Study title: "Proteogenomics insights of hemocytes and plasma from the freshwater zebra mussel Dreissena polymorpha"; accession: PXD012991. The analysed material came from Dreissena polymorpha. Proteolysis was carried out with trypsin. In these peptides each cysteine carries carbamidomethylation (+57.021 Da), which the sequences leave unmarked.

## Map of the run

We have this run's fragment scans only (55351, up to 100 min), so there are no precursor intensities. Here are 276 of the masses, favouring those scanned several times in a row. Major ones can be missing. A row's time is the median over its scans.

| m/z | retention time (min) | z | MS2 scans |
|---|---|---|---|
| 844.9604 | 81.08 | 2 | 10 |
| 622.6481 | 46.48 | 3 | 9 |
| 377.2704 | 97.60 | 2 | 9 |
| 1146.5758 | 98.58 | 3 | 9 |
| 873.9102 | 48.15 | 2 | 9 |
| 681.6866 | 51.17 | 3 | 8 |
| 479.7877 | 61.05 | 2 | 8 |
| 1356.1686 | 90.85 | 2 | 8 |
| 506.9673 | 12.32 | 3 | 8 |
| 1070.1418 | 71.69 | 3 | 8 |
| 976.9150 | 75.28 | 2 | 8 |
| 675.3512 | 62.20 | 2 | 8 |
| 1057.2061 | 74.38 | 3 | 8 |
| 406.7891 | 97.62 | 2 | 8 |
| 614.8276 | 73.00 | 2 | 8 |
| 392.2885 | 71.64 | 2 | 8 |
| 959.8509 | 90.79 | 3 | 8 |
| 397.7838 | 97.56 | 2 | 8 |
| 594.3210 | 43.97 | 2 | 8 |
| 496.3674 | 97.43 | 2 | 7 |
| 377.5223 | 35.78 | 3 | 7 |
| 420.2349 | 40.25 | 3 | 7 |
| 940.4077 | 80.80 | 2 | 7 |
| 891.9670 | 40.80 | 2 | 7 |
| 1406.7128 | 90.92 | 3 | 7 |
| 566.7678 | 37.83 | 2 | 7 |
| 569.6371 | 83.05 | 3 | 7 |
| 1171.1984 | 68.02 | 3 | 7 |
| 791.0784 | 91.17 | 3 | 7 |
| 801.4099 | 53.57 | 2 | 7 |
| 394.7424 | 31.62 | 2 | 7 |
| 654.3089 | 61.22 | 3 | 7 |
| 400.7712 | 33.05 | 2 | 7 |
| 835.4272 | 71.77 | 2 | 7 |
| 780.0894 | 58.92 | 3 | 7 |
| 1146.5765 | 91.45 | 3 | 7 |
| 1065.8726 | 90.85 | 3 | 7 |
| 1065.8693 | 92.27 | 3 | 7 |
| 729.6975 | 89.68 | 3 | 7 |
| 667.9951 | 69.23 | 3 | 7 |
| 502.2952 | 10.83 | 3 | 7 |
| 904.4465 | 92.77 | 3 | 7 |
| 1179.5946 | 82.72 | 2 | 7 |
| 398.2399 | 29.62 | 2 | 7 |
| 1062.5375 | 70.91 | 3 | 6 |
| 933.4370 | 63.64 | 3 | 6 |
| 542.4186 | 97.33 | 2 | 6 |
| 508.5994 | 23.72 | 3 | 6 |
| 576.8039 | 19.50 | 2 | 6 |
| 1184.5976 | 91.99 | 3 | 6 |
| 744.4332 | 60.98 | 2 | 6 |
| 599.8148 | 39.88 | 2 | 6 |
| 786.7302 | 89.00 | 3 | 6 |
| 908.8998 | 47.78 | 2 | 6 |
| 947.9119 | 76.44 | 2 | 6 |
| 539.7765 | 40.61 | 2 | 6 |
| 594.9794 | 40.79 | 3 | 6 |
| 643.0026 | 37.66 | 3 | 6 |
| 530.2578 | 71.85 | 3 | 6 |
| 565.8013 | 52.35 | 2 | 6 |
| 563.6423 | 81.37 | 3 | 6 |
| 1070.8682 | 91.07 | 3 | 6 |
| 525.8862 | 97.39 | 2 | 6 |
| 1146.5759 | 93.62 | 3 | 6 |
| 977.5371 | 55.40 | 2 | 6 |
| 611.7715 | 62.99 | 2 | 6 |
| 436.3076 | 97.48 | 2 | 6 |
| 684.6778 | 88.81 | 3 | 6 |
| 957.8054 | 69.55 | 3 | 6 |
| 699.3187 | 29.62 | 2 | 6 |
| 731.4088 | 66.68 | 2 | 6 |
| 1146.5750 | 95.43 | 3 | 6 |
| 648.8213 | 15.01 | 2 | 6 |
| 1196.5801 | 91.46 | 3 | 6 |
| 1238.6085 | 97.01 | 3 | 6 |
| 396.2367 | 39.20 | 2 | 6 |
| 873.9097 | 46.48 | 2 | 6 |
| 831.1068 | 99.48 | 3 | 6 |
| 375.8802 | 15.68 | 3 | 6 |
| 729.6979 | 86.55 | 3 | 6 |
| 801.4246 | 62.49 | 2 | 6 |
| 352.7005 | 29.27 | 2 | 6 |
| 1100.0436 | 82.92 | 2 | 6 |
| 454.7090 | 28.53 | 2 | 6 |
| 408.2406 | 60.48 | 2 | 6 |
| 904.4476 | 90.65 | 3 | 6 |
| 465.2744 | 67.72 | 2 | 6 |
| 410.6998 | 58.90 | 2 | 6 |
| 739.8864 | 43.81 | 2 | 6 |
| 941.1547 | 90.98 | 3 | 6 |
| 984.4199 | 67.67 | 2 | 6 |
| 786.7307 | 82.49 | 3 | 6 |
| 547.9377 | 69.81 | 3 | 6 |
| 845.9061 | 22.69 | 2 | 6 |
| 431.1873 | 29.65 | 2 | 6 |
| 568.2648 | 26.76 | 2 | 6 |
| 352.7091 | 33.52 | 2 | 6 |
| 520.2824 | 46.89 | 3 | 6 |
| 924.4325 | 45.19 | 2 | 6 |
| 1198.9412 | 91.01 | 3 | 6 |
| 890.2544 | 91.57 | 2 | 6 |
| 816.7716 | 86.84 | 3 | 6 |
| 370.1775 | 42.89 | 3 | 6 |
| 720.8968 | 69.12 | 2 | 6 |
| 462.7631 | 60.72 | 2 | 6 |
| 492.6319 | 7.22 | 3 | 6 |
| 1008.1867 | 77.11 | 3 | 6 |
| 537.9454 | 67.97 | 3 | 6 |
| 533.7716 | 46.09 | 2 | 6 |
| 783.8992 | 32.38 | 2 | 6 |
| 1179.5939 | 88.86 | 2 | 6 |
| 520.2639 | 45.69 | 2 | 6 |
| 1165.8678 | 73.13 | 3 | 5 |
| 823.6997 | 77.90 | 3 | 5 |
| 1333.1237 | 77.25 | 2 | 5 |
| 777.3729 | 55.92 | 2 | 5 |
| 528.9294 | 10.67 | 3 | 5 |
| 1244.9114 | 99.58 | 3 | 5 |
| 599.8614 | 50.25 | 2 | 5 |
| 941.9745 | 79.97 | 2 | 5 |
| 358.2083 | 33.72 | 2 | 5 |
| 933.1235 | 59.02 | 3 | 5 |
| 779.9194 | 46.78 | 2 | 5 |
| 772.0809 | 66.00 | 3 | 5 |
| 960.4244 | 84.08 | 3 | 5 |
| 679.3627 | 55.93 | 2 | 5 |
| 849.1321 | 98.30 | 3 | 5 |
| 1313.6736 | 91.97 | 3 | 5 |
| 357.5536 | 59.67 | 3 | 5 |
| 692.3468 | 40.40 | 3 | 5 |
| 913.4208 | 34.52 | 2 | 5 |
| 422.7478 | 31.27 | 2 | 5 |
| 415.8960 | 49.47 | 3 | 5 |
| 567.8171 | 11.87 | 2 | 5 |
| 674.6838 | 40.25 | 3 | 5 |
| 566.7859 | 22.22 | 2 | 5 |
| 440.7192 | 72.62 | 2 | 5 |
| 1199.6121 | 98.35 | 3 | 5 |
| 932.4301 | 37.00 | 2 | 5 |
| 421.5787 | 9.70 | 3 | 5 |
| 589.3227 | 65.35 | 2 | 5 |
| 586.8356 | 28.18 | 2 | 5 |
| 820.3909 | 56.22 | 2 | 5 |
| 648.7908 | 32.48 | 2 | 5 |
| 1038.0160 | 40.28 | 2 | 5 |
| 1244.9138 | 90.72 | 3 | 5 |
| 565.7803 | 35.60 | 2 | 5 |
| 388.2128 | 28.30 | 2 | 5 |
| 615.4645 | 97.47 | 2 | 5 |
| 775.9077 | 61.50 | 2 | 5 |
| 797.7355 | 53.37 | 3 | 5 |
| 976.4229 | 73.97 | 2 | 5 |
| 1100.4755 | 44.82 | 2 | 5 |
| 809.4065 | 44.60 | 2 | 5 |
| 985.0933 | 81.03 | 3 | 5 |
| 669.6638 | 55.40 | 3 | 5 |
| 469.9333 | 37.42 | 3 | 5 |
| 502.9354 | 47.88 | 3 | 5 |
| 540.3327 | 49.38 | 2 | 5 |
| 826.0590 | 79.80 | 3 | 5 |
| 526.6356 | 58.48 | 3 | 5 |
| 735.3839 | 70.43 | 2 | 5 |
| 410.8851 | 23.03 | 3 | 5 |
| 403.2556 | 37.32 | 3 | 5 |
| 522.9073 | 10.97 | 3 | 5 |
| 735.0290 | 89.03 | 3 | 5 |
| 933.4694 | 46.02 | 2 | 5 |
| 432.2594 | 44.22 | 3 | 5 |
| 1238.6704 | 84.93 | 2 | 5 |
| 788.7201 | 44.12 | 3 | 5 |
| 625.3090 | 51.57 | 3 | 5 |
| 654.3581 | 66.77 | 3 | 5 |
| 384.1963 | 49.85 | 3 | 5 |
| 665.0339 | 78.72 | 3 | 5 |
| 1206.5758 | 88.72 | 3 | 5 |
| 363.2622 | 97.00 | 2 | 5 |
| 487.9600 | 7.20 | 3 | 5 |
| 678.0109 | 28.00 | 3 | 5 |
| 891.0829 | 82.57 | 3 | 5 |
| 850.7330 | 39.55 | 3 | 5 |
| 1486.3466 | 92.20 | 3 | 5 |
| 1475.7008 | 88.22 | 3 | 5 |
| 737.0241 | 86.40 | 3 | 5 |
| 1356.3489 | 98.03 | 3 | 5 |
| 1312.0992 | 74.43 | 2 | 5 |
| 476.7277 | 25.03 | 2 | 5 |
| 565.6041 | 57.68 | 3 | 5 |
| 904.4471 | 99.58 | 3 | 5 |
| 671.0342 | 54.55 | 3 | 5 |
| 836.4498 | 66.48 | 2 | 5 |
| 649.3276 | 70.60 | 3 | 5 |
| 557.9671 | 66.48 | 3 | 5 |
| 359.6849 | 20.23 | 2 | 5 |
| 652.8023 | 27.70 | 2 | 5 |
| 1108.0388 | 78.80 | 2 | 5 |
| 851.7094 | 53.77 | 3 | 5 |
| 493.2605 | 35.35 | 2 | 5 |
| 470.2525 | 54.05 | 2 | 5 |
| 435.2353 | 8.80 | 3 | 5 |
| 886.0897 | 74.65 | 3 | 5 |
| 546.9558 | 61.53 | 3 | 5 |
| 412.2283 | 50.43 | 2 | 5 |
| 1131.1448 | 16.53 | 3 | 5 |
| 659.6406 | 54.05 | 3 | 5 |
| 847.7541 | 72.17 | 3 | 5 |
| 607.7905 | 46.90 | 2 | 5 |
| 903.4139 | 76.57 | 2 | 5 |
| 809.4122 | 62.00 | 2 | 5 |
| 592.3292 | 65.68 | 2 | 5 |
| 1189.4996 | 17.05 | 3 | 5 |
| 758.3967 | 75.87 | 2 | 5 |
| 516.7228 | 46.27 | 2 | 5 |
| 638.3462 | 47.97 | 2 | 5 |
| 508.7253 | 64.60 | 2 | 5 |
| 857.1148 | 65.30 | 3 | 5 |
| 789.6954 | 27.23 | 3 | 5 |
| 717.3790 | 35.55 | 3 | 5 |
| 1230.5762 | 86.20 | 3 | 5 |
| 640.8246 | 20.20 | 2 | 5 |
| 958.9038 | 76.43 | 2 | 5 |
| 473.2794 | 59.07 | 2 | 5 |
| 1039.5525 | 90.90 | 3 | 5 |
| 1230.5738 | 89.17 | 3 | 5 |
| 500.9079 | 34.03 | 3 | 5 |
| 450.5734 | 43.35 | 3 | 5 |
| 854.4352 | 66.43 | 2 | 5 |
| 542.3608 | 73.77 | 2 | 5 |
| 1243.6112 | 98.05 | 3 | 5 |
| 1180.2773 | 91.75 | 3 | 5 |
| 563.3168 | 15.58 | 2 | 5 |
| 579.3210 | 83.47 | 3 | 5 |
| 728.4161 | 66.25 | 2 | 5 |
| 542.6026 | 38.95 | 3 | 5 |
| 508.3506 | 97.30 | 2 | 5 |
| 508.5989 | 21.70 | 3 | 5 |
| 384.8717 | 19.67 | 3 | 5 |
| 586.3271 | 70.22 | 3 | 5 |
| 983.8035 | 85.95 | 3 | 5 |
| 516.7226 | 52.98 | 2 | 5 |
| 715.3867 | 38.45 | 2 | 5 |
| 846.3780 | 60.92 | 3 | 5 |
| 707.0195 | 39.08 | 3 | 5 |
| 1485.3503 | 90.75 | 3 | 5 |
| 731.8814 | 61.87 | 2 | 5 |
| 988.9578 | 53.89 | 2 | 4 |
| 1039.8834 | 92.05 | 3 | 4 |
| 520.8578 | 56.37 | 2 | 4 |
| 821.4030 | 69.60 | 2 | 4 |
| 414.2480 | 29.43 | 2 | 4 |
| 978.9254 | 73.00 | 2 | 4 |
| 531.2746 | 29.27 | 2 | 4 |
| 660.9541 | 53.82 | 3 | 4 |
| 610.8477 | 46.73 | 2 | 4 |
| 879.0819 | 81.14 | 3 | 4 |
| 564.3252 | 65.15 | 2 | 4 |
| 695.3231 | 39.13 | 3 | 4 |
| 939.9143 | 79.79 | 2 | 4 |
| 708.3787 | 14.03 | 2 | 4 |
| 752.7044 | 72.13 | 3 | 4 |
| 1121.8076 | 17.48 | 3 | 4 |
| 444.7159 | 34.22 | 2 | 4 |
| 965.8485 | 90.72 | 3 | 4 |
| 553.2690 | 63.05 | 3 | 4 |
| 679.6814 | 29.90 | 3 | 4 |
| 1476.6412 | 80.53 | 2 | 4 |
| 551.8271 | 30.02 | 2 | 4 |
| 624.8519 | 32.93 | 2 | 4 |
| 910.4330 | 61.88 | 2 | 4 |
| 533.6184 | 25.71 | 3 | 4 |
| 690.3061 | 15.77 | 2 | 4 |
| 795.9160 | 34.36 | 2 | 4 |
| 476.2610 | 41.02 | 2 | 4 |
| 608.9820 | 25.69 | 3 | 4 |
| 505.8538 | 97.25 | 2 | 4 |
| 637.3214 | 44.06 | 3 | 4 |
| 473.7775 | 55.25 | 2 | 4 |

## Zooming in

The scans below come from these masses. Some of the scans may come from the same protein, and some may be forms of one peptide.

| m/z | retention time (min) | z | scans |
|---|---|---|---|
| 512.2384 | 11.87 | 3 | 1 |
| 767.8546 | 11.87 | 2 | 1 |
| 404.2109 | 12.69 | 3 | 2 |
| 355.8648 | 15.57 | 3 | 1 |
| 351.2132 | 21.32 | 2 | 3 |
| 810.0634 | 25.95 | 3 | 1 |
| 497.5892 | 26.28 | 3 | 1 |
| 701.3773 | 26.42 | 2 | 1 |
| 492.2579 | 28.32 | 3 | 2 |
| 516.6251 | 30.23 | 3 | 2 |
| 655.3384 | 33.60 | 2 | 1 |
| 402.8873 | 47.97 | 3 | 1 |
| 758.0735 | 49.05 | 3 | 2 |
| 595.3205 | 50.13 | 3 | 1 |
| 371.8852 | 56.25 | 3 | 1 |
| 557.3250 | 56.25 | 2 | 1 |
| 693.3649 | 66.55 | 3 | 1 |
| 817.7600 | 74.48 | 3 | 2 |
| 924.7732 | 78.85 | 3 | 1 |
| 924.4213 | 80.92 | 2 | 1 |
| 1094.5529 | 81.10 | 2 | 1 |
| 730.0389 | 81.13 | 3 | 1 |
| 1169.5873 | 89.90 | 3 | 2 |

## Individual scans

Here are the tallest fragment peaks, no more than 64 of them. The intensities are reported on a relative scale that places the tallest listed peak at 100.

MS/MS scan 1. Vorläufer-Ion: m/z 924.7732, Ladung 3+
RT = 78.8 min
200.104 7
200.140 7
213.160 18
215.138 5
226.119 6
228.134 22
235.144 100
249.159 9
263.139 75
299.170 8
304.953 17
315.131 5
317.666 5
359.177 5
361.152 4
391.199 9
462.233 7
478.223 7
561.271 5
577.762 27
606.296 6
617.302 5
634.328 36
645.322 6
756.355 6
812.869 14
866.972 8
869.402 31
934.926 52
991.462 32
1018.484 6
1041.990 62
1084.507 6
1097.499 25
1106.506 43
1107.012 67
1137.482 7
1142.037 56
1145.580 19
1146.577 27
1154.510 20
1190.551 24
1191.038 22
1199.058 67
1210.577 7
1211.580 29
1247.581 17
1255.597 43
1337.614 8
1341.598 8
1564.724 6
Top candidate: VYLNAETLMLNIQDEEFDRSSER
Confidence: 99%
Source protein: Uncharacterized protein (DPMN_130407, A0A9D4H4M4)
Labelled peaks: y(3) +SER at 391.199, y(4) +S at 478.223, y(5) +R at 634.328, y(5)^2 at 317.666, y(9) at 1154.510, y(9)^2 at 577.762, y(13)^2 at 812.869, y(14)^2 +L at 869.402, y(15)^2 +M at 934.926, y(16)^2 +L at 991.462, y(17)^2 +T at 1041.990, y(18)^2 +E at 1106.506, y(19)^2 +A at 1142.037, y(20)^2 +N at 1199.058, y(21)^2 +L at 1255.597, b(2) +VY at 263.139, y(5)-NH3 at 617.302, y(9)-NH3 at 1137.482, y(18)-H2O^2 at 1097.499, y(20)-NH3^2 at 1190.551, b(9)-NH3 at 1018.484, a(2) at 235.144, int. LN-CO at 200.140, int. TL at 215.138, int. LN at 228.134, int. LNA at 299.170, int. NAE at 315.131, int. MLN at 359.177, int. YLNA at 462.233, y(18)^2 isotope at 1107.012

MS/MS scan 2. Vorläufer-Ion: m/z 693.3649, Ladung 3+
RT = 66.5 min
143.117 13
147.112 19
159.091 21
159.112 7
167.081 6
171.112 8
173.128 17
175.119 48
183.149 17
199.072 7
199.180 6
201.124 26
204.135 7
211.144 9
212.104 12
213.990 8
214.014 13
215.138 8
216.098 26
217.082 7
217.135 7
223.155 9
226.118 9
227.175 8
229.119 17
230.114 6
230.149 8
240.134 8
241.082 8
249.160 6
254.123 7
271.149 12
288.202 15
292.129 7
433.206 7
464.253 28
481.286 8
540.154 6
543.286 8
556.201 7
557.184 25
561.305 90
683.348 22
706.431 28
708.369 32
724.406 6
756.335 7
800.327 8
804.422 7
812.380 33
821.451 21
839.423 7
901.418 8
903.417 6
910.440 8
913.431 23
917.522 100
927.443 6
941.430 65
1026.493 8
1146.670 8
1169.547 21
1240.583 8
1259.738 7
Top candidate: unassigned

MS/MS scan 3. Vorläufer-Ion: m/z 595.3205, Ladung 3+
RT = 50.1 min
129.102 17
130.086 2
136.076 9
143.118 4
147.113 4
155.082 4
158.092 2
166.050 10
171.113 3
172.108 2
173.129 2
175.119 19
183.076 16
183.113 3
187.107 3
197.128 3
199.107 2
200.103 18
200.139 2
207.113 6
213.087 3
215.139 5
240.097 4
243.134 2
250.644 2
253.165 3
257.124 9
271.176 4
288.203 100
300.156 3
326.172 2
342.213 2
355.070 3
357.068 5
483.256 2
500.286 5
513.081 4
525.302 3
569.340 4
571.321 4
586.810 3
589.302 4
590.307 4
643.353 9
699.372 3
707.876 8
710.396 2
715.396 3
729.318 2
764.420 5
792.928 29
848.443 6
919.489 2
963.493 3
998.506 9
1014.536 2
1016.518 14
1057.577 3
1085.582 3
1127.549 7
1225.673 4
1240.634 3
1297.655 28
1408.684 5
Top candidate: AQGLELRPGYQAPDIR
Confidence: 99%
Source protein: Wiskott-Aldrich syndrome protein family member (DPMN_050697, A0A9D4HNB3)
Labelled peaks: y(1) +R at 175.119, y(2) +I at 288.203, y(4) +PD at 500.286, y(4)^2 at 250.644, y(5) +A at 571.321, y(6) +Q at 699.372, y(9) +PGY at 1016.518, y(10)^2 +R at 586.810, y(11)^2 +L at 643.353, y(12)^2 +E at 707.876, y(13)^2 +L at 764.420, y(14)^2 +G at 792.928, b(2) +AQ at 200.103, b(3) +G at 257.124, b(10) at 1085.582, y(1)-NH3 at 158.092, y(2)-NH3 at 271.176, y(4)-NH3 at 483.256, y(9)-H2O at 998.506, y(15)-NH3^2 at 848.443, b(2)-NH3 at 183.076, b(3)-NH3 at 240.097, a(2) at 172.108, a(10) at 1057.577, int. GL-CO at 143.118, int. PG at 155.082, int. GL at 171.113, int. PD at 213.087, int. LE-CO at 215.139, int. LE at 243.134, int. GLE at 300.156, int. PDI at 326.172, Y immonium at 136.076

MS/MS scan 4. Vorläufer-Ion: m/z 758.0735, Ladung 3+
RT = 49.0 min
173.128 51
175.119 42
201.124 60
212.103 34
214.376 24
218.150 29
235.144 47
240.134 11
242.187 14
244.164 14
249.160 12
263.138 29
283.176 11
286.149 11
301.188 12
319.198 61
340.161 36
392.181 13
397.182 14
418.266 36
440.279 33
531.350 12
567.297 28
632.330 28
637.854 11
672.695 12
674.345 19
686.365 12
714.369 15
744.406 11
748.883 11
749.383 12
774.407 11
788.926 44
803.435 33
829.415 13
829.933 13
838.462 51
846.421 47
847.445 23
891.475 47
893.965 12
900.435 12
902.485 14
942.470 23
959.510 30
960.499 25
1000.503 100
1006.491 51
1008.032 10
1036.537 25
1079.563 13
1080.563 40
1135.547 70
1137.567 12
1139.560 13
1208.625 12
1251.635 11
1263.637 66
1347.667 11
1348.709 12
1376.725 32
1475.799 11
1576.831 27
Top candidate: ISGPNQVTVIKEDGSSEIVTAK
Confidence: 99%
Source protein: Dihydrolipoyl dehydrogenase (DPMN_117738, A0A9D4GJK4)
Labelled peaks: y(2) +AK at 218.150, y(3) +T at 319.198, y(4) +V at 418.266, y(5) +I at 531.350, y(9) at 891.475, y(10) +D at 1006.491, y(11) +E at 1135.547, y(12) +K at 1263.637, y(12)^2 at 632.330, y(13) +I at 1376.725, y(14) +V at 1475.799, y(15) +T at 1576.831, y(15)^2 at 788.926, y(16)^2 +V at 838.462, y(17)^2 +Q at 902.485, y(18)^2 +N at 959.510, y(19)^2 +P at 1008.032, y(20)^2 +G at 1036.537, b(2) +IS at 201.124, y(3)-H2O at 301.188, y(16)-NH3^2 at 829.933, y(17)-NH3^2 at 893.965, b(3)-H2O at 240.134, a(2) at 173.128, int. PN at 212.103, int. IK at 242.187, int. PNQ at 340.161, int. GPNQ at 397.182

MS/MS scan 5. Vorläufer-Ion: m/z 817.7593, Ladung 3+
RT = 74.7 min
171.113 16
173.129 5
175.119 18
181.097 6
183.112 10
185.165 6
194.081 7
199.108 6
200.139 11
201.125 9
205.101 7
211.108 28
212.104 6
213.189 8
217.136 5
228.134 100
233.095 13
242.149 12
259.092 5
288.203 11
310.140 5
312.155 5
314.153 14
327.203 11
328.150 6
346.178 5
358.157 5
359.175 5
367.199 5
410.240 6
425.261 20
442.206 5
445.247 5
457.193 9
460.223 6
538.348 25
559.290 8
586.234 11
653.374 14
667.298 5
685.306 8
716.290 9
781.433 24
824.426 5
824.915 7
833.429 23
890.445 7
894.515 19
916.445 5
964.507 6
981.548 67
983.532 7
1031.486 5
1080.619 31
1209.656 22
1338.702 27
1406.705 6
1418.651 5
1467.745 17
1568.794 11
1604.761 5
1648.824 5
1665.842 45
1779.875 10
Top candidate: VQVTMLNPTEEEVSLQDIHLR
Confidence: 99%
Source protein: Wiskott-Aldrich syndrome protein family member (DPMN_050697, A0A9D4HNB3)
Labelled peaks: y(1) +R at 175.119, y(2) +L at 288.203, y(3) +H at 425.261, y(4) +I at 538.348, y(5) +D at 653.374, y(6) +Q at 781.433, y(7) +L at 894.515, y(8) +S at 981.548, y(9) +V at 1080.619, y(10) +E at 1209.656, y(11) +E at 1338.702, y(12) +E at 1467.745, y(13) +T at 1568.794, y(14) +P at 1665.842, y(14)^2 at 833.429, y(15) +N at 1779.875, y(15)^2 at 890.445, b(2) +VQ at 228.134, b(3) +V at 327.203, b(5) +TM at 559.290, y(14)-NH3 at 1648.824, y(14)-H2O^2 at 824.426, y(14)-NH3^2 at 824.915, b(2)-NH3 at 211.108, b(4)-H2O at 410.240, a(2) at 200.139, int. PT-CO at 171.113, int. VT-CO at 173.129, int. PT-H2O at 181.097, int. VT-H2O at 183.112, int. PT at 199.108, int. VT at 201.125, int. TM-CO at 205.101, int. NP at 212.104, int. TM at 233.095, int. LQ at 242.149, int. EE at 259.092, int. PTE-H2O at 310.140, int. PTE at 328.150, int. TML at 346.178, int. MLN at 359.175, int. VTML at 445.247, int. PTEE at 457.193, int. QVTM at 460.223, int. PTEEE at 586.234, int. PTEEEV at 685.306

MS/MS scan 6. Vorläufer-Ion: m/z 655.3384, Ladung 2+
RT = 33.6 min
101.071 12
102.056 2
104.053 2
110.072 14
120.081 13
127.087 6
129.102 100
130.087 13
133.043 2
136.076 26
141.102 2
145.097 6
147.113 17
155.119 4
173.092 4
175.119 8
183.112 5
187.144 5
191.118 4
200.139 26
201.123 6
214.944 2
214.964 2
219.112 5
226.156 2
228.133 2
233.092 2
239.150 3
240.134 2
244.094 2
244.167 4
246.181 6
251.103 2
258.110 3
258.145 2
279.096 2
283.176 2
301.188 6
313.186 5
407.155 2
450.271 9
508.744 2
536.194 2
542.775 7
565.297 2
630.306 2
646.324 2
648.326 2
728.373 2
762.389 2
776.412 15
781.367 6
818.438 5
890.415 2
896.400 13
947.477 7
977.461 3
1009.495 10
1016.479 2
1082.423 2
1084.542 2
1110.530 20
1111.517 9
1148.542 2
Top candidate: AKTIDDTDGFVK
Confidence: 99%
Source protein: Dihydrolipoyl dehydrogenase (DPMN_117738, A0A9D4GJK4)
Labelled peaks: y(1) +K at 147.113, y(2) +V at 246.181, y(4) +GF at 450.271, y(5) +D at 565.297, y(7) +DT at 781.367, y(8) +D at 896.400, y(10) +TI at 1110.530, b(2) +AK at 200.139, b(3) +T at 301.188, y(1)-H2O at 129.102, y(1)-NH3 at 130.087, b(2)-NH3 at 183.112, b(3)-H2O at 283.176, p-H2O^2 at 646.324, F immonium at 120.081

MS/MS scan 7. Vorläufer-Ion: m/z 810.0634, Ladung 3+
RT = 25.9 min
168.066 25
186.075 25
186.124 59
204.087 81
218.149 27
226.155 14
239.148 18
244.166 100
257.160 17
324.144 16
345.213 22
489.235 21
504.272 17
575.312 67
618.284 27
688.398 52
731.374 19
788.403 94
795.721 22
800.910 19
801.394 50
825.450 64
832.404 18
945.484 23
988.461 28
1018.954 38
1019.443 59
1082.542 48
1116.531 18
Top candidate: not identified

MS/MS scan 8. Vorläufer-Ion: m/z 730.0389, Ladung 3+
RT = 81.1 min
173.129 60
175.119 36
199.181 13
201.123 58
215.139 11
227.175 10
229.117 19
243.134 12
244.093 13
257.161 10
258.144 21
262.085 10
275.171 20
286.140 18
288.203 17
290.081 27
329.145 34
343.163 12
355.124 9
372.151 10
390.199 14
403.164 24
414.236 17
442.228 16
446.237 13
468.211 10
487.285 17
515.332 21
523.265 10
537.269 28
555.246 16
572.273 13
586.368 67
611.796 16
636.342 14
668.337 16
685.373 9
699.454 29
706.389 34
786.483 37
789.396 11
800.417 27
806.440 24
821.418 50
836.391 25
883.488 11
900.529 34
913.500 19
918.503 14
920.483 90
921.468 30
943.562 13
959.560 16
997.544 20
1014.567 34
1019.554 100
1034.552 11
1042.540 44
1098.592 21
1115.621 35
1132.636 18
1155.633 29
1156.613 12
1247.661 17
Top candidate: SIQNELECVTNNSLANIIR
Confidence: 99%
Source protein: Wiskott-Aldrich syndrome protein family member (DPMN_050697, A0A9D4HNB3)
Labelled peaks: y(1) +R at 175.119, y(2) +I at 288.203, y(4) +NI at 515.332, y(5) +A at 586.368, y(6) +L at 699.454, y(7) +S at 786.483, y(8) +N at 900.529, y(9) +N at 1014.567, y(10) +T at 1115.621, b(2) +SI at 201.123, b(5) +QNE at 572.273, y(8)-NH3 at 883.488, y(9)-NH3 at 997.544, y(10)-NH3 at 1098.592, y(14)-NH3^2 at 800.417, y(16)-H2O^2 at 921.468, y(18)-NH3^2 at 1042.540, b(5)-NH3 at 555.246, b(6)-NH3 at 668.337, a(2) at 173.129, int. II-CO at 199.181, int. EL-CO at 215.139, int. II at 227.175, int. EL at 243.134, int. NE at 244.093, int. EC-CO at 262.085, int. EC at 290.081, int. QNE at 372.151, int. LEC at 403.164
Looks chimeric with: KLGGTVEDIELIDGLVFDQK/3 at m/z 730.39, with y(2) at 275.171, y(3) at 390.199, y(4) at 537.269, y(7) at 806.440, b(9) at 913.500, y(9) at 1034.552, b(11) at 1155.633

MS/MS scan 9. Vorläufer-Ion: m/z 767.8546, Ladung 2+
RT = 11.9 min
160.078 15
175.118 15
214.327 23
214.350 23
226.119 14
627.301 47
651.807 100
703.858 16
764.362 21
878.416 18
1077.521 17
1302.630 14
Top candidate: MTPQAQNHPSHMR
Confidence: 99%
Source protein: Wiskott-Aldrich syndrome protein family member (DPMN_050697, A0A9D4HNB3)
Labelled peaks: y(1) +R at 175.118, y(5) at 627.301, y(6) +H at 764.362, y(7) +N at 878.416, y(9) +AQ at 1077.521, y(11) +PQ at 1302.630, y(11)^2 at 651.807, int. PQ at 226.119

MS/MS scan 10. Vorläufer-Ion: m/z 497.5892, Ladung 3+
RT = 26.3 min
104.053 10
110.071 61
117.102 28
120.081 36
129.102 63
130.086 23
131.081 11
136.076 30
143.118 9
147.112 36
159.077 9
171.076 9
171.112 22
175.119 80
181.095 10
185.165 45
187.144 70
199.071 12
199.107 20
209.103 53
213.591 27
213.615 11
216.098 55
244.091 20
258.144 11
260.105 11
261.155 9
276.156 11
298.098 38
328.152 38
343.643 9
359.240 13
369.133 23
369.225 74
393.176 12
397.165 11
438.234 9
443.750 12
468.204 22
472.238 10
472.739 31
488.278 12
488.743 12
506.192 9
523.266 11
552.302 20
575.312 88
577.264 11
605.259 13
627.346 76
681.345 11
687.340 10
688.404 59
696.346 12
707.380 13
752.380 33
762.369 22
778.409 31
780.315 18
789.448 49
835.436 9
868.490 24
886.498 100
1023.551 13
Top candidate: no peptide assigned

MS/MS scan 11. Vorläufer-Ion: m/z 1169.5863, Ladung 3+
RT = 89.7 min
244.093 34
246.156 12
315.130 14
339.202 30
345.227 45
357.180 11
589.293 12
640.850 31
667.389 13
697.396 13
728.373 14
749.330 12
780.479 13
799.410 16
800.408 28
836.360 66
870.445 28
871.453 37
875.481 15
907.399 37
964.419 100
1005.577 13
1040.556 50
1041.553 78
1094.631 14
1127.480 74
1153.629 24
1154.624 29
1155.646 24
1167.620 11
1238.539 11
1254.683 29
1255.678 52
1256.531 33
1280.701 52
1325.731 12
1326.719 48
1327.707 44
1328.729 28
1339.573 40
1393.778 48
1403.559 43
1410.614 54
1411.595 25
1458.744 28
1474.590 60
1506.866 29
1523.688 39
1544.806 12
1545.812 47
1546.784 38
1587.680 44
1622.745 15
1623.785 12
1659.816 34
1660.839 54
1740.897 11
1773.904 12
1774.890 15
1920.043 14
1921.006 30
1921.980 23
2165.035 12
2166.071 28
Top candidate: ILGVHFIGSVAGELINEAVLAM[Oxidation]EYGASCEDVAR
Confidence: 99%
Source protein: Dihydrolipoyl dehydrogenase (DPMN_117738, A0A9D4GJK4)
Labelled peaks: y(2) +AR at 246.156, y(3) +V at 345.227, y(5) +ED at 589.293, y(6) +C at 749.330, y(7) +S at 836.360, y(8) +A at 907.399, y(9) +G at 964.419, y(10) +Y at 1127.480, y(11) +E at 1256.531, y(12) +M[Oxidation] at 1403.559, y(13) +A at 1474.590, y(14) +L at 1587.680, b(6) at 667.389, b(7) +I at 780.479, b(11) at 1094.631, b(13) +GE at 1280.701, b(13)^2 at 640.850, b(14) +L at 1393.778, b(14)^2 at 697.396, b(15) +I at 1506.866, b(17)^2 +NE at 875.481, b(19) +AV at 1920.043, y(14)-CH4SO at 1523.688, y(15)-CH4SO at 1622.745, b(10)-H2O at 1005.577, int. NE at 244.093, int. NEA at 315.130, int. INE at 357.180

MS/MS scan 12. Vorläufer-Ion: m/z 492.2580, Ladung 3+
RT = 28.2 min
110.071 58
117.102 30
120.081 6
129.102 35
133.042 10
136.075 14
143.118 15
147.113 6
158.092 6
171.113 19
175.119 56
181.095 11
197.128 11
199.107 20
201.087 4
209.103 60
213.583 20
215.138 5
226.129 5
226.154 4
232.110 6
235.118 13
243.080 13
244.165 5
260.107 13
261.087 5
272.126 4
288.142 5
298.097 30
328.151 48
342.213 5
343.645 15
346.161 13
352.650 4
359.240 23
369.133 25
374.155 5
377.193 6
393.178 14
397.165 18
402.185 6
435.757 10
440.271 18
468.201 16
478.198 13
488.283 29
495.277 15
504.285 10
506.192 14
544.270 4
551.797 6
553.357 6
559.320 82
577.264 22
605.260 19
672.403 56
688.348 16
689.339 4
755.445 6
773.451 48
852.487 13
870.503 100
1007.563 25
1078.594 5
Top candidate: VCHAHPTIAEALR
Confidence: 99%
Source protein: Dihydrolipoyl dehydrogenase (DPMN_117738, A0A9D4GJK4)
Labelled peaks: y(1) +R at 175.119, y(3) +AL at 359.240, y(4) +E at 488.283, y(5) +A at 559.320, y(6) +I at 672.403, y(7) +T at 773.451, y(8) +P at 870.503, y(8)^2 at 435.757, y(9) +H at 1007.563, y(9)^2 at 504.285, y(10) +A at 1078.594, y(12)^2 +CH at 688.348, b(2) +VC at 260.107, b(3) +H at 397.165, b(4) +A at 468.201, b(5) +H at 605.260, b(7)^2 +PT at 402.185, y(1)-NH3 at 158.092, y(3)-NH3 at 342.213, y(7)-H2O at 755.445, y(8)-H2O at 852.487, y(9)-H2O^2 at 495.277, b(7)-H2O^2 at 393.178, a(2) at 232.110, a(5) at 577.264, int. PT-CO at 171.113, int. PT-H2O at 181.095, int. TI-H2O at 197.128, int. PT at 199.107, int. AE at 201.087, int. HA at 209.103, int. TI at 215.138, int. HP at 235.118, int. AEA at 272.126, int. CH at 298.097, int. HAH at 346.161, int. CHA at 369.133, int. CHAH at 506.192, H immonium at 110.071, C(cam) immonium at 133.042

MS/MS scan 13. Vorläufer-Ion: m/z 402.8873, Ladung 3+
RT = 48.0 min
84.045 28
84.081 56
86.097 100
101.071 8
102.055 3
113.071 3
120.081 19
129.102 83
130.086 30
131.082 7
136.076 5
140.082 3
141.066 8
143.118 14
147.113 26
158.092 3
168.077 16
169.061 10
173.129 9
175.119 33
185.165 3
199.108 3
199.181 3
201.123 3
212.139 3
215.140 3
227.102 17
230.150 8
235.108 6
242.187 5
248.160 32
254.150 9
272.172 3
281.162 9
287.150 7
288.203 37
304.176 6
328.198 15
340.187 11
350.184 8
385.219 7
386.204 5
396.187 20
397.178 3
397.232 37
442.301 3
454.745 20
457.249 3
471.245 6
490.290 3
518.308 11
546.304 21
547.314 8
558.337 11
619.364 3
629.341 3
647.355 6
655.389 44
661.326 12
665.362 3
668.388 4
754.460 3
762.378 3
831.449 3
Top candidate: QGLDFRLETK
Confidence: 99%
Source protein: Dihydrolipoyl dehydrogenase (DPMN_117738, A0A9D4GJK4)
Labelled peaks: y(1) +K at 147.113, y(2) +T at 248.160, y(4) +LE at 490.290, y(6)^2 +FR at 397.232, y(7)^2 +D at 454.745, y(1)-H2O at 129.102, y(1)-NH3 at 130.086, y(2)-H2O at 230.150, b(2)-H2O at 168.077, b(2)-NH3 at 169.061, b(3)-H2O at 281.162, b(4)-H2O at 396.187, b(6)-H2O^2 at 350.184, b(8)-H2O^2 at 471.245, a(1) at 101.071, a(2) at 158.092, int. FR at 304.176, int. FRLE at 546.304, E-H2O immonium at 84.045, K-NH3 immonium at 84.081, L/I immonium at 86.097, E immonium at 102.055, F immonium at 120.081

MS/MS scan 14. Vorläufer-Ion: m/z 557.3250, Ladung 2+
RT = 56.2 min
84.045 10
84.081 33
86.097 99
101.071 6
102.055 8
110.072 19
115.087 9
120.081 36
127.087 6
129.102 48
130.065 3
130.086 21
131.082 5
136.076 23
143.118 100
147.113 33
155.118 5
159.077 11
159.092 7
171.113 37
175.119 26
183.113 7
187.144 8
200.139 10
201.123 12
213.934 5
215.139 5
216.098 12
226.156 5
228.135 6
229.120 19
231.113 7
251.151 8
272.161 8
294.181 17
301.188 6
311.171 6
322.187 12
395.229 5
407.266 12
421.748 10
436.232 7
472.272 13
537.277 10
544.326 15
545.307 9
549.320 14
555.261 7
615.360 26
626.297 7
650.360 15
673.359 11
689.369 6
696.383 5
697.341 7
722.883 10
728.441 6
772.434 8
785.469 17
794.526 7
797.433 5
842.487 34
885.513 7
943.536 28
Top candidate: GLTGGIAHLFK
Confidence: 99%
Source protein: Dihydrolipoyl dehydrogenase (DPMN_117738, A0A9D4GJK4)
Labelled peaks: y(1) +K at 147.113, y(2) +F at 294.181, y(3) +L at 407.266, y(4) +H at 544.326, y(5) +A at 615.360, y(6) +I at 728.441, y(7) +G at 785.469, y(8) +G at 842.487, y(8)^2 at 421.748, y(9) +T at 943.536, y(9)^2 at 472.272, b(2) +GL at 171.113, b(3) +T at 272.161, y(1)-H2O at 129.102, y(1)-NH3 at 130.086, b(4)-H2O at 311.171, b(8)-H2O at 689.369, a(2) at 143.118, int. TG-CO at 131.082, int. TG at 159.077, int. LT-CO at 187.144, int. LT at 215.139, int. TGG at 216.098, int. GGI at 228.135, int. HL at 251.151, int. IAH at 322.187, K-NH3 immonium at 84.081, L/I immonium at 86.097, H immonium at 110.072, F immonium at 120.081

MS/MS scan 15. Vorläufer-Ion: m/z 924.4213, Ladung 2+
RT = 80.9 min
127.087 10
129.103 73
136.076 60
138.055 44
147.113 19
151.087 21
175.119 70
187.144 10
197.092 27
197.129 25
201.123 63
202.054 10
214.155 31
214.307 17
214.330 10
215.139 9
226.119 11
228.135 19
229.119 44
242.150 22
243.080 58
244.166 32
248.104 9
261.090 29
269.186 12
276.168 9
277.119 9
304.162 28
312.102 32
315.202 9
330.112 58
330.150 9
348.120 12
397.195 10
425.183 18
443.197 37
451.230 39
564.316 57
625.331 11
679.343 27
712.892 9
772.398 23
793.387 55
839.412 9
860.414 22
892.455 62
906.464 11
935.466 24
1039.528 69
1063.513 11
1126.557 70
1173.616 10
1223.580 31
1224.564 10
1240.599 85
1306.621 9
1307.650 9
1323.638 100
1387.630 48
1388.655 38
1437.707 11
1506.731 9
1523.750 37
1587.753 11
Top candidate: unidentified

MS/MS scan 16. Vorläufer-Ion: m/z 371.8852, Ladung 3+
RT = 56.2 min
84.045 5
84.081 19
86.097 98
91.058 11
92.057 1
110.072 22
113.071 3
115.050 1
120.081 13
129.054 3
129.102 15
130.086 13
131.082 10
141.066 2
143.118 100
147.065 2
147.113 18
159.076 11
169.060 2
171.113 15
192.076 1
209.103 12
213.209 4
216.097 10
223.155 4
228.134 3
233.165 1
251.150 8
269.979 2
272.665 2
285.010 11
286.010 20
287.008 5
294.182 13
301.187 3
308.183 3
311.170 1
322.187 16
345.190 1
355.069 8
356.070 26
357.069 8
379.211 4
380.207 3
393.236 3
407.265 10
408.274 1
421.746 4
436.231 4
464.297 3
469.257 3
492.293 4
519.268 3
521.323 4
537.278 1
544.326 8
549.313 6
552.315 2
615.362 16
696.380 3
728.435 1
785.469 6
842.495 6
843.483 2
Same neutral mass as scan 14, in a different charge state and at about the same time. Shared peaks include that scan's y(2), y(3), y(4), y(5), y(6), y(7), y(8) and y(8)^2.
Top candidate: GLTGGIAHLFK
Confidence: 99%
Source protein: Dihydrolipoyl dehydrogenase (DPMN_117738, A0A9D4GJK4)
Labelled peaks: y(1) +K at 147.113, y(2) +F at 294.182, y(3) +L at 407.265, y(4) +H at 544.326, y(4)^2 at 272.665, y(5) +A at 615.362, y(5)^2 at 308.183, y(6) +I at 728.435, y(7) +G at 785.469, y(7)^2 at 393.236, y(8) +G at 842.495, y(8)^2 at 421.746, b(2) +GL at 171.113, y(1)-H2O at 129.102, y(1)-NH3 at 130.086, b(4)-H2O at 311.170, b(7)-H2O at 552.315, b(8)-H2O^2 at 345.190, a(2) at 143.118, int. GG at 115.050, int. TG-CO at 131.082, int. TG-H2O at 141.066, int. TG at 159.076, int. AH at 209.103, int. TGG at 216.097, int. HL-CO at 223.155, int. GGI at 228.134, int. HL at 251.150, int. IAH at 322.187, int. GIAH at 379.211, int. AHLF at 469.257, K-NH3 immonium at 84.081, L/I immonium at 86.097, H immonium at 110.072, F immonium at 120.081

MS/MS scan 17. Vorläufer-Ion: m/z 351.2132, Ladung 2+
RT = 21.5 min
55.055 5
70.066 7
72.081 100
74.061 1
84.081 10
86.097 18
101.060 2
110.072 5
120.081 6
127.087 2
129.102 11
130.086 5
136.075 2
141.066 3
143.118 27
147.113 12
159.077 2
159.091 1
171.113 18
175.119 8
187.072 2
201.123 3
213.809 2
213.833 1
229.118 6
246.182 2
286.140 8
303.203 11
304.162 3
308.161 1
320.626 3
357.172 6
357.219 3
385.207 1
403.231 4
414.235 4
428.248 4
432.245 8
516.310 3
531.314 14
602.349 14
Top candidate: VAVEGVK
Confidence: 99%
Source protein: Dihydrolipoyl dehydrogenase (DPMN_117738, A0A9D4GJK4)
Labelled peaks: y(1) +K at 147.113, y(2) +V at 246.182, y(3) +G at 303.203, y(4) +E at 432.245, y(5) +V at 531.314, y(6) +A at 602.349, b(2) +VA at 171.113, y(1)-H2O at 129.102, y(1)-NH3 at 130.086, y(4)-H2O at 414.235, a(2) at 143.118, int. EG-CO at 159.077, int. EG at 187.072, int. VE-CO at 201.123, int. VE at 229.118, int. VEG at 286.140, int. VEGV at 385.207, V immonium at 72.081, K-NH3 immonium at 84.081

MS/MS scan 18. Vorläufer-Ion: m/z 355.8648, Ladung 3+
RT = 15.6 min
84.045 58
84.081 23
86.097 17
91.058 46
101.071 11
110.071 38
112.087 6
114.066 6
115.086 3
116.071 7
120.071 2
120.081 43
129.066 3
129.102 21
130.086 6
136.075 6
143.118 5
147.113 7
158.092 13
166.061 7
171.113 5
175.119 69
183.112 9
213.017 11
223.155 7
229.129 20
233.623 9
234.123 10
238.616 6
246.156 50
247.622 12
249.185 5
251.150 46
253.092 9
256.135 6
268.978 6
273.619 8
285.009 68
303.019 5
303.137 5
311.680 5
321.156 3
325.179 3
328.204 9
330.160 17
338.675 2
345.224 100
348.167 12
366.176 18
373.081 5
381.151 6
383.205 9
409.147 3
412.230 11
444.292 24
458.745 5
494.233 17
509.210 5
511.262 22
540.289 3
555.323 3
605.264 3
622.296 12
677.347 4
Top candidate: LHDQQVVAR
Confidence: 99%
Source protein: Wiskott-Aldrich syndrome protein family member (DPMN_050697, A0A9D4HNB3)
Labelled peaks: y(1) +R at 175.119, y(2) +A at 246.156, y(3) +V at 345.224, y(4) +V at 444.292, b(2) +LH at 251.150, b(3) +D at 366.176, b(4) +Q at 494.233, b(4)^2 at 247.622, b(5) +Q at 622.296, y(1)-NH3 at 158.092, y(2)-NH3 at 229.129, y(5)-NH3 at 555.323, b(3)-H2O at 348.167, b(4)-H2O^2 at 238.616, b(5)-NH3 at 605.264, b(5)-NH3^2 at 303.137, a(2) at 223.155, int. VA-CO at 143.118, int. VA at 171.113, int. HD at 253.092, int. HDQ at 381.151, int. HDQQ at 509.210, Q-NH3 immonium at 84.045, L/I immonium at 86.097, Q immonium at 101.071, H immonium at 110.071, R-NH3 immonium at 112.087

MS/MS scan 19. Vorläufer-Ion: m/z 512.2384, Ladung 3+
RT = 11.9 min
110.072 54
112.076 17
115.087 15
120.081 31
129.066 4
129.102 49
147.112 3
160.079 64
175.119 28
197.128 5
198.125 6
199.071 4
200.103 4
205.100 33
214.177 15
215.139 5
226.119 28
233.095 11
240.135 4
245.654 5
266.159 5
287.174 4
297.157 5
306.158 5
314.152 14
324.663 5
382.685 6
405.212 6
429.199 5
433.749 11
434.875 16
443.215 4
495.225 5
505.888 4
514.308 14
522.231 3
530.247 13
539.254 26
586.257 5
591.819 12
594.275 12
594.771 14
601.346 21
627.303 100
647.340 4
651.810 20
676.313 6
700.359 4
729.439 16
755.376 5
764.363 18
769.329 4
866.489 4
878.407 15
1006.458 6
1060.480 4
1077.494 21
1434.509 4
Same neutral mass as scan 9, in a different charge state and at about the same time. Shared peaks include scan 9's y(1), y(5), y(6), y(7) and y(11)^2.
Top candidate: MTPQAQNHPSHMR
Confidence: 99%
Source protein: Wiskott-Aldrich syndrome protein family member (DPMN_050697, A0A9D4HNB3)
Labelled peaks: y(1) +R at 175.119, y(2) +M at 306.158, y(3) +H at 443.215, y(4) +S at 530.247, y(5) +P at 627.303, y(5)^2 at 314.152, y(6) +H at 764.363, y(6)^2 at 382.685, y(7) +N at 878.407, y(8) +Q at 1006.458, y(9) +A at 1077.494, y(9)^2 at 539.254, y(11)^2 +PQ at 651.810, y(11)^3 at 434.875, b(2) +MT at 233.095, y(8)-NH3^2 at 495.225, y(9)-NH3 at 1060.480, y(10)-H2O^2 at 594.275, y(10)-NH3^2 at 594.771, a(2) at 205.100, int. PQ-CO at 198.125, int. QA at 200.103, int. PQ at 226.119, int. PQA at 297.157, int. PQAQNH at 676.313, H immonium at 110.072

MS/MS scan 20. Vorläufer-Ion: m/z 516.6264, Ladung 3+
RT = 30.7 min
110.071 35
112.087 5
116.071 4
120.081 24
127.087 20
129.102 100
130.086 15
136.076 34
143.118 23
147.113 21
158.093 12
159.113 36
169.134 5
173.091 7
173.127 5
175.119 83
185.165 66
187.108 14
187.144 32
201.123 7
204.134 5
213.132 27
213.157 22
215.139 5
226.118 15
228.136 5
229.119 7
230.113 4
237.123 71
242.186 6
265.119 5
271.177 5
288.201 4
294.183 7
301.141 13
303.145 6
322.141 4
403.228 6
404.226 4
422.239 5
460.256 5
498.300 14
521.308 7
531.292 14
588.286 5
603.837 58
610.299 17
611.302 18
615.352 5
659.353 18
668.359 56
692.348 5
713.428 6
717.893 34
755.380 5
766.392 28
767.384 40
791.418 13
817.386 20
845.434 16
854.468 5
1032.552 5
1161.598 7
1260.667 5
Top candidate: IVEPVRVSHGAIDR
Confidence: 95%
Source protein: Wiskott-Aldrich syndrome protein family member (DPMN_050697, A0A9D4HNB3)
Labelled peaks: y(1) +R at 175.119, y(3) +ID at 403.228, y(5) +GA at 531.292, y(7) +SH at 755.380, y(11)^2 at 603.837, y(13)^2 +VE at 717.893, b(2) +IV at 213.157, y(1)-NH3 at 158.093, y(12)-H2O^2 at 659.353, a(2) at 185.165, H immonium at 110.071, R-NH3 immonium at 112.087

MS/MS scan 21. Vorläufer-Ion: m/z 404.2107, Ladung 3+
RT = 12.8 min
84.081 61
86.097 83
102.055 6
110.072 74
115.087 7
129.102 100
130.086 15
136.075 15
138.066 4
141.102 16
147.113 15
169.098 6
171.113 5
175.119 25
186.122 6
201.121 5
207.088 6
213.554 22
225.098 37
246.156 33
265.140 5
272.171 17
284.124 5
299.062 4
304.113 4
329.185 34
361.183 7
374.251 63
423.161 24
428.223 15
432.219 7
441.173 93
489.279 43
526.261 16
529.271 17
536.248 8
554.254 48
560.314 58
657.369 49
Top candidate: HSTDLPADARK
Confidence: 99%
Source protein: Wiskott-Aldrich syndrome protein family member (DPMN_050697, A0A9D4HNB3)
Labelled peaks: y(1) +K at 147.113, y(3) +AR at 374.251, y(4) +D at 489.279, y(5) +A at 560.314, y(6) +P at 657.369, y(6)^2 at 329.185, b(2) +HS at 225.098, b(4) +TD at 441.173, b(5) +L at 554.254, y(1)-H2O at 129.102, y(1)-NH3 at 130.086, b(2)-H2O at 207.088, b(4)-H2O at 423.161, b(5)-H2O at 536.248, a(5) at 526.261, int. PA-CO at 141.102, int. PA at 169.098, int. PAD at 284.124, int. STD at 304.113, K-NH3 immonium at 84.081, L/I immonium at 86.097, H immonium at 110.072

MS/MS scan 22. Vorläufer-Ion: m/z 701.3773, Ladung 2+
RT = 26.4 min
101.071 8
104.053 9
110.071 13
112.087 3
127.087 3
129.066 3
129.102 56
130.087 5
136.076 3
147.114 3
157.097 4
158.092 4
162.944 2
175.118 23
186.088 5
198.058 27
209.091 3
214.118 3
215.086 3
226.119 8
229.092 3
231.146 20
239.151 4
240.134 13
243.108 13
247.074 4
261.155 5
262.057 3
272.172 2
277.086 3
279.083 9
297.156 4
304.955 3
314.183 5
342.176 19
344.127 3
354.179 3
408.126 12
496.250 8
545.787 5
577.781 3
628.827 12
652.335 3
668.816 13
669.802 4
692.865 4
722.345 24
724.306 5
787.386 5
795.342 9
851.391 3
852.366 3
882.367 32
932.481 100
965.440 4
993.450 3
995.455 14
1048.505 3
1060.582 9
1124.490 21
Top candidate: VGGQKPIPEGYTR
Confidence: 99%
Source protein: Wiskott-Aldrich syndrome protein family member (DPMN_050697, A0A9D4HNB3)
Labelled peaks: y(1) +R at 175.118, y(4) +GYT at 496.250, y(6) +PE at 722.345, y(8) +PI at 932.481, y(9) +K at 1060.582, b(2) +VG at 157.097, b(3) +G at 214.118, b(4) +Q at 342.176, y(1)-NH3 at 158.092, a(2) at 129.102, a(4) at 314.183, p-NH3^2 at 692.865, int. GQ at 186.088, int. GGQ at 243.108, Q immonium at 101.071, R-NH3 immonium at 112.087, Y immonium at 136.076
Looks chimeric with: M[Oxidation]MELSANSSCTR/2 at m/z 701.79, with b(2) at 279.083, b(3) at 408.126, y(6) at 724.306, y(7) at 795.342, y(8) at 882.367, y(9) at 995.455, y(10) at 1124.490

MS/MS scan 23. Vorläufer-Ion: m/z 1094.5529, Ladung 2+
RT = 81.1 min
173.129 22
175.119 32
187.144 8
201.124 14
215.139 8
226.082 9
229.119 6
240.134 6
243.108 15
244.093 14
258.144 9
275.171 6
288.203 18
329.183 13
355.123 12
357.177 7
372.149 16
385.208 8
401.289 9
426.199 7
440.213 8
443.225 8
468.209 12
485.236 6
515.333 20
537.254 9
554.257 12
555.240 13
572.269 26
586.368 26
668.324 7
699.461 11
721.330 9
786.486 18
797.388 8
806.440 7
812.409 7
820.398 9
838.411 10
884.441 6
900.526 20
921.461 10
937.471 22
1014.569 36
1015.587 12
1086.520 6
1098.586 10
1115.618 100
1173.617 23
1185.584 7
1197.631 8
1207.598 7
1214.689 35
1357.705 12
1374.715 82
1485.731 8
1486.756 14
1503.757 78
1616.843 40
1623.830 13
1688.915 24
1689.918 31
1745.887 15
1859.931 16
The same neutral mass as scan 8, in a different charge state and at about the same time. The peaks in common include scan 8's y(1), y(2), y(4), y(5), y(7), y(8), y(9) and y(10).
Top candidate: SIQNELECVTNNSLANIIR
Confidence: 99%
Source protein: Wiskott-Aldrich syndrome protein family member (DPMN_050697, A0A9D4HNB3)
Labelled peaks: y(1) +R at 175.119, y(2) +I at 288.203, y(3) +I at 401.289, y(4) +N at 515.333, y(5) +A at 586.368, y(7) +SL at 786.486, y(8) +N at 900.526, y(9) +N at 1014.569, y(10) +T at 1115.618, y(11) +V at 1214.689, y(12) +C at 1374.715, y(13) +E at 1503.757, y(14) +L at 1616.843, y(15) +E at 1745.887, y(16) +N at 1859.931, b(2) +SI at 201.124, b(3) +Q at 329.183, b(4) +N at 443.225, b(5) +E at 572.269, y(10)-NH3 at 1098.586, y(16)-H2O^2 at 921.461, b(4)-NH3 at 426.199, b(5)-H2O at 554.257, b(5)-NH3 at 555.240, b(6)-NH3 at 668.324, a(2) at 173.129, int. NE-H2O at 226.082, int. QN at 243.108, int. NE at 244.093, int. NEL at 357.177, int. QNE at 372.149, int. IQNE at 485.236

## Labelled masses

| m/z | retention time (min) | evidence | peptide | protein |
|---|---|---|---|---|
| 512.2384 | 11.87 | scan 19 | MTPQAQNHPSHMR | Wiskott-Aldrich syndrome protein family member (A0A9D4HNB3) |
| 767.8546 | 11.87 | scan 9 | MTPQAQNHPSHMR | Wiskott-Aldrich syndrome protein family member (A0A9D4HNB3) |
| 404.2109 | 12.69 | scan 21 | HSTDLPADARK | Wiskott-Aldrich syndrome protein family member (A0A9D4HNB3) |
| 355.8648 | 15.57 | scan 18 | LHDQQVVAR | Wiskott-Aldrich syndrome protein family member (A0A9D4HNB3) |
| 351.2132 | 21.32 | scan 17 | VAVEGVK | Dihydrolipoyl dehydrogenase (A0A9D4GJK4) |
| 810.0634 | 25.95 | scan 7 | unknown | - |
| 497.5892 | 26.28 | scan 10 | unknown | - |
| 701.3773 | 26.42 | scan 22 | VGGQKPIPEGYTR | Wiskott-Aldrich syndrome protein family member (A0A9D4HNB3) |
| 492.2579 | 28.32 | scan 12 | VCHAHPTIAEALR | Dihydrolipoyl dehydrogenase (A0A9D4GJK4) |
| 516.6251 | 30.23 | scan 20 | IVEPVRVSHGAIDR | Wiskott-Aldrich syndrome protein family member (A0A9D4HNB3) |
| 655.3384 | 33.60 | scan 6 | AKTIDDTDGFVK | Dihydrolipoyl dehydrogenase (A0A9D4GJK4) |
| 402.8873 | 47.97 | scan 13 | QGLDFRLETK | Dihydrolipoyl dehydrogenase (A0A9D4GJK4) |
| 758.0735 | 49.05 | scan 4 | ISGPNQVTVIKEDGSSEIVTAK | Dihydrolipoyl dehydrogenase (A0A9D4GJK4) |
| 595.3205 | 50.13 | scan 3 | AQGLELRPGYQAPDIR | Wiskott-Aldrich syndrome protein family member (A0A9D4HNB3) |
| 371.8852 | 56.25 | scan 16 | GLTGGIAHLFK | Dihydrolipoyl dehydrogenase (A0A9D4GJK4) |
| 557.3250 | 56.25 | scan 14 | GLTGGIAHLFK | Dihydrolipoyl dehydrogenase (A0A9D4GJK4) |
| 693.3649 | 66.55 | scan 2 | unknown | - |
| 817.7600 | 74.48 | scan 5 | VQVTMLNPTEEEVSLQDIHLR | Wiskott-Aldrich syndrome protein family member (A0A9D4HNB3) |
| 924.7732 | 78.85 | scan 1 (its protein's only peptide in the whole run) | VYLNAETLMLNIQDEEFDRSSER | Uncharacterized protein (A0A9D4H4M4) (rests on one peptide) |
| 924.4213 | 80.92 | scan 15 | unknown | - |
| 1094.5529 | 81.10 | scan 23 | SIQNELECVTNNSLANIIR | Wiskott-Aldrich syndrome protein family member (A0A9D4HNB3) |
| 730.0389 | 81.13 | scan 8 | SIQNELECVTNNSLANIIR | Wiskott-Aldrich syndrome protein family member (A0A9D4HNB3) |
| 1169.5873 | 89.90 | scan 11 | ILGVHFIGSVAGELINEAVLAM[Oxidation]EYGASCEDVAR | Dihydrolipoyl dehydrogenase (A0A9D4GJK4) |

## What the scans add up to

- Scans 3, 5, 8, 9, 18, 19, 20, 21, 22 and 23: 8 peptides of Wiskott-Aldrich syndrome protein family member (DPMN_050697, A0A9D4HNB3). These scans cover residues 7-39, 78-98, 106-114, 210-249 and 304-316 of its 611 residues.
- Scans 4, 6, 11, 12, 13, 14, 16 and 17: 7 peptides of Dihydrolipoyl dehydrogenase (DPMN_117738, A0A9D4GJK4). These scans cover residues 131-141, 154-175, 266-275, 288-294, 426-437 and 447-492 of its 506 residues.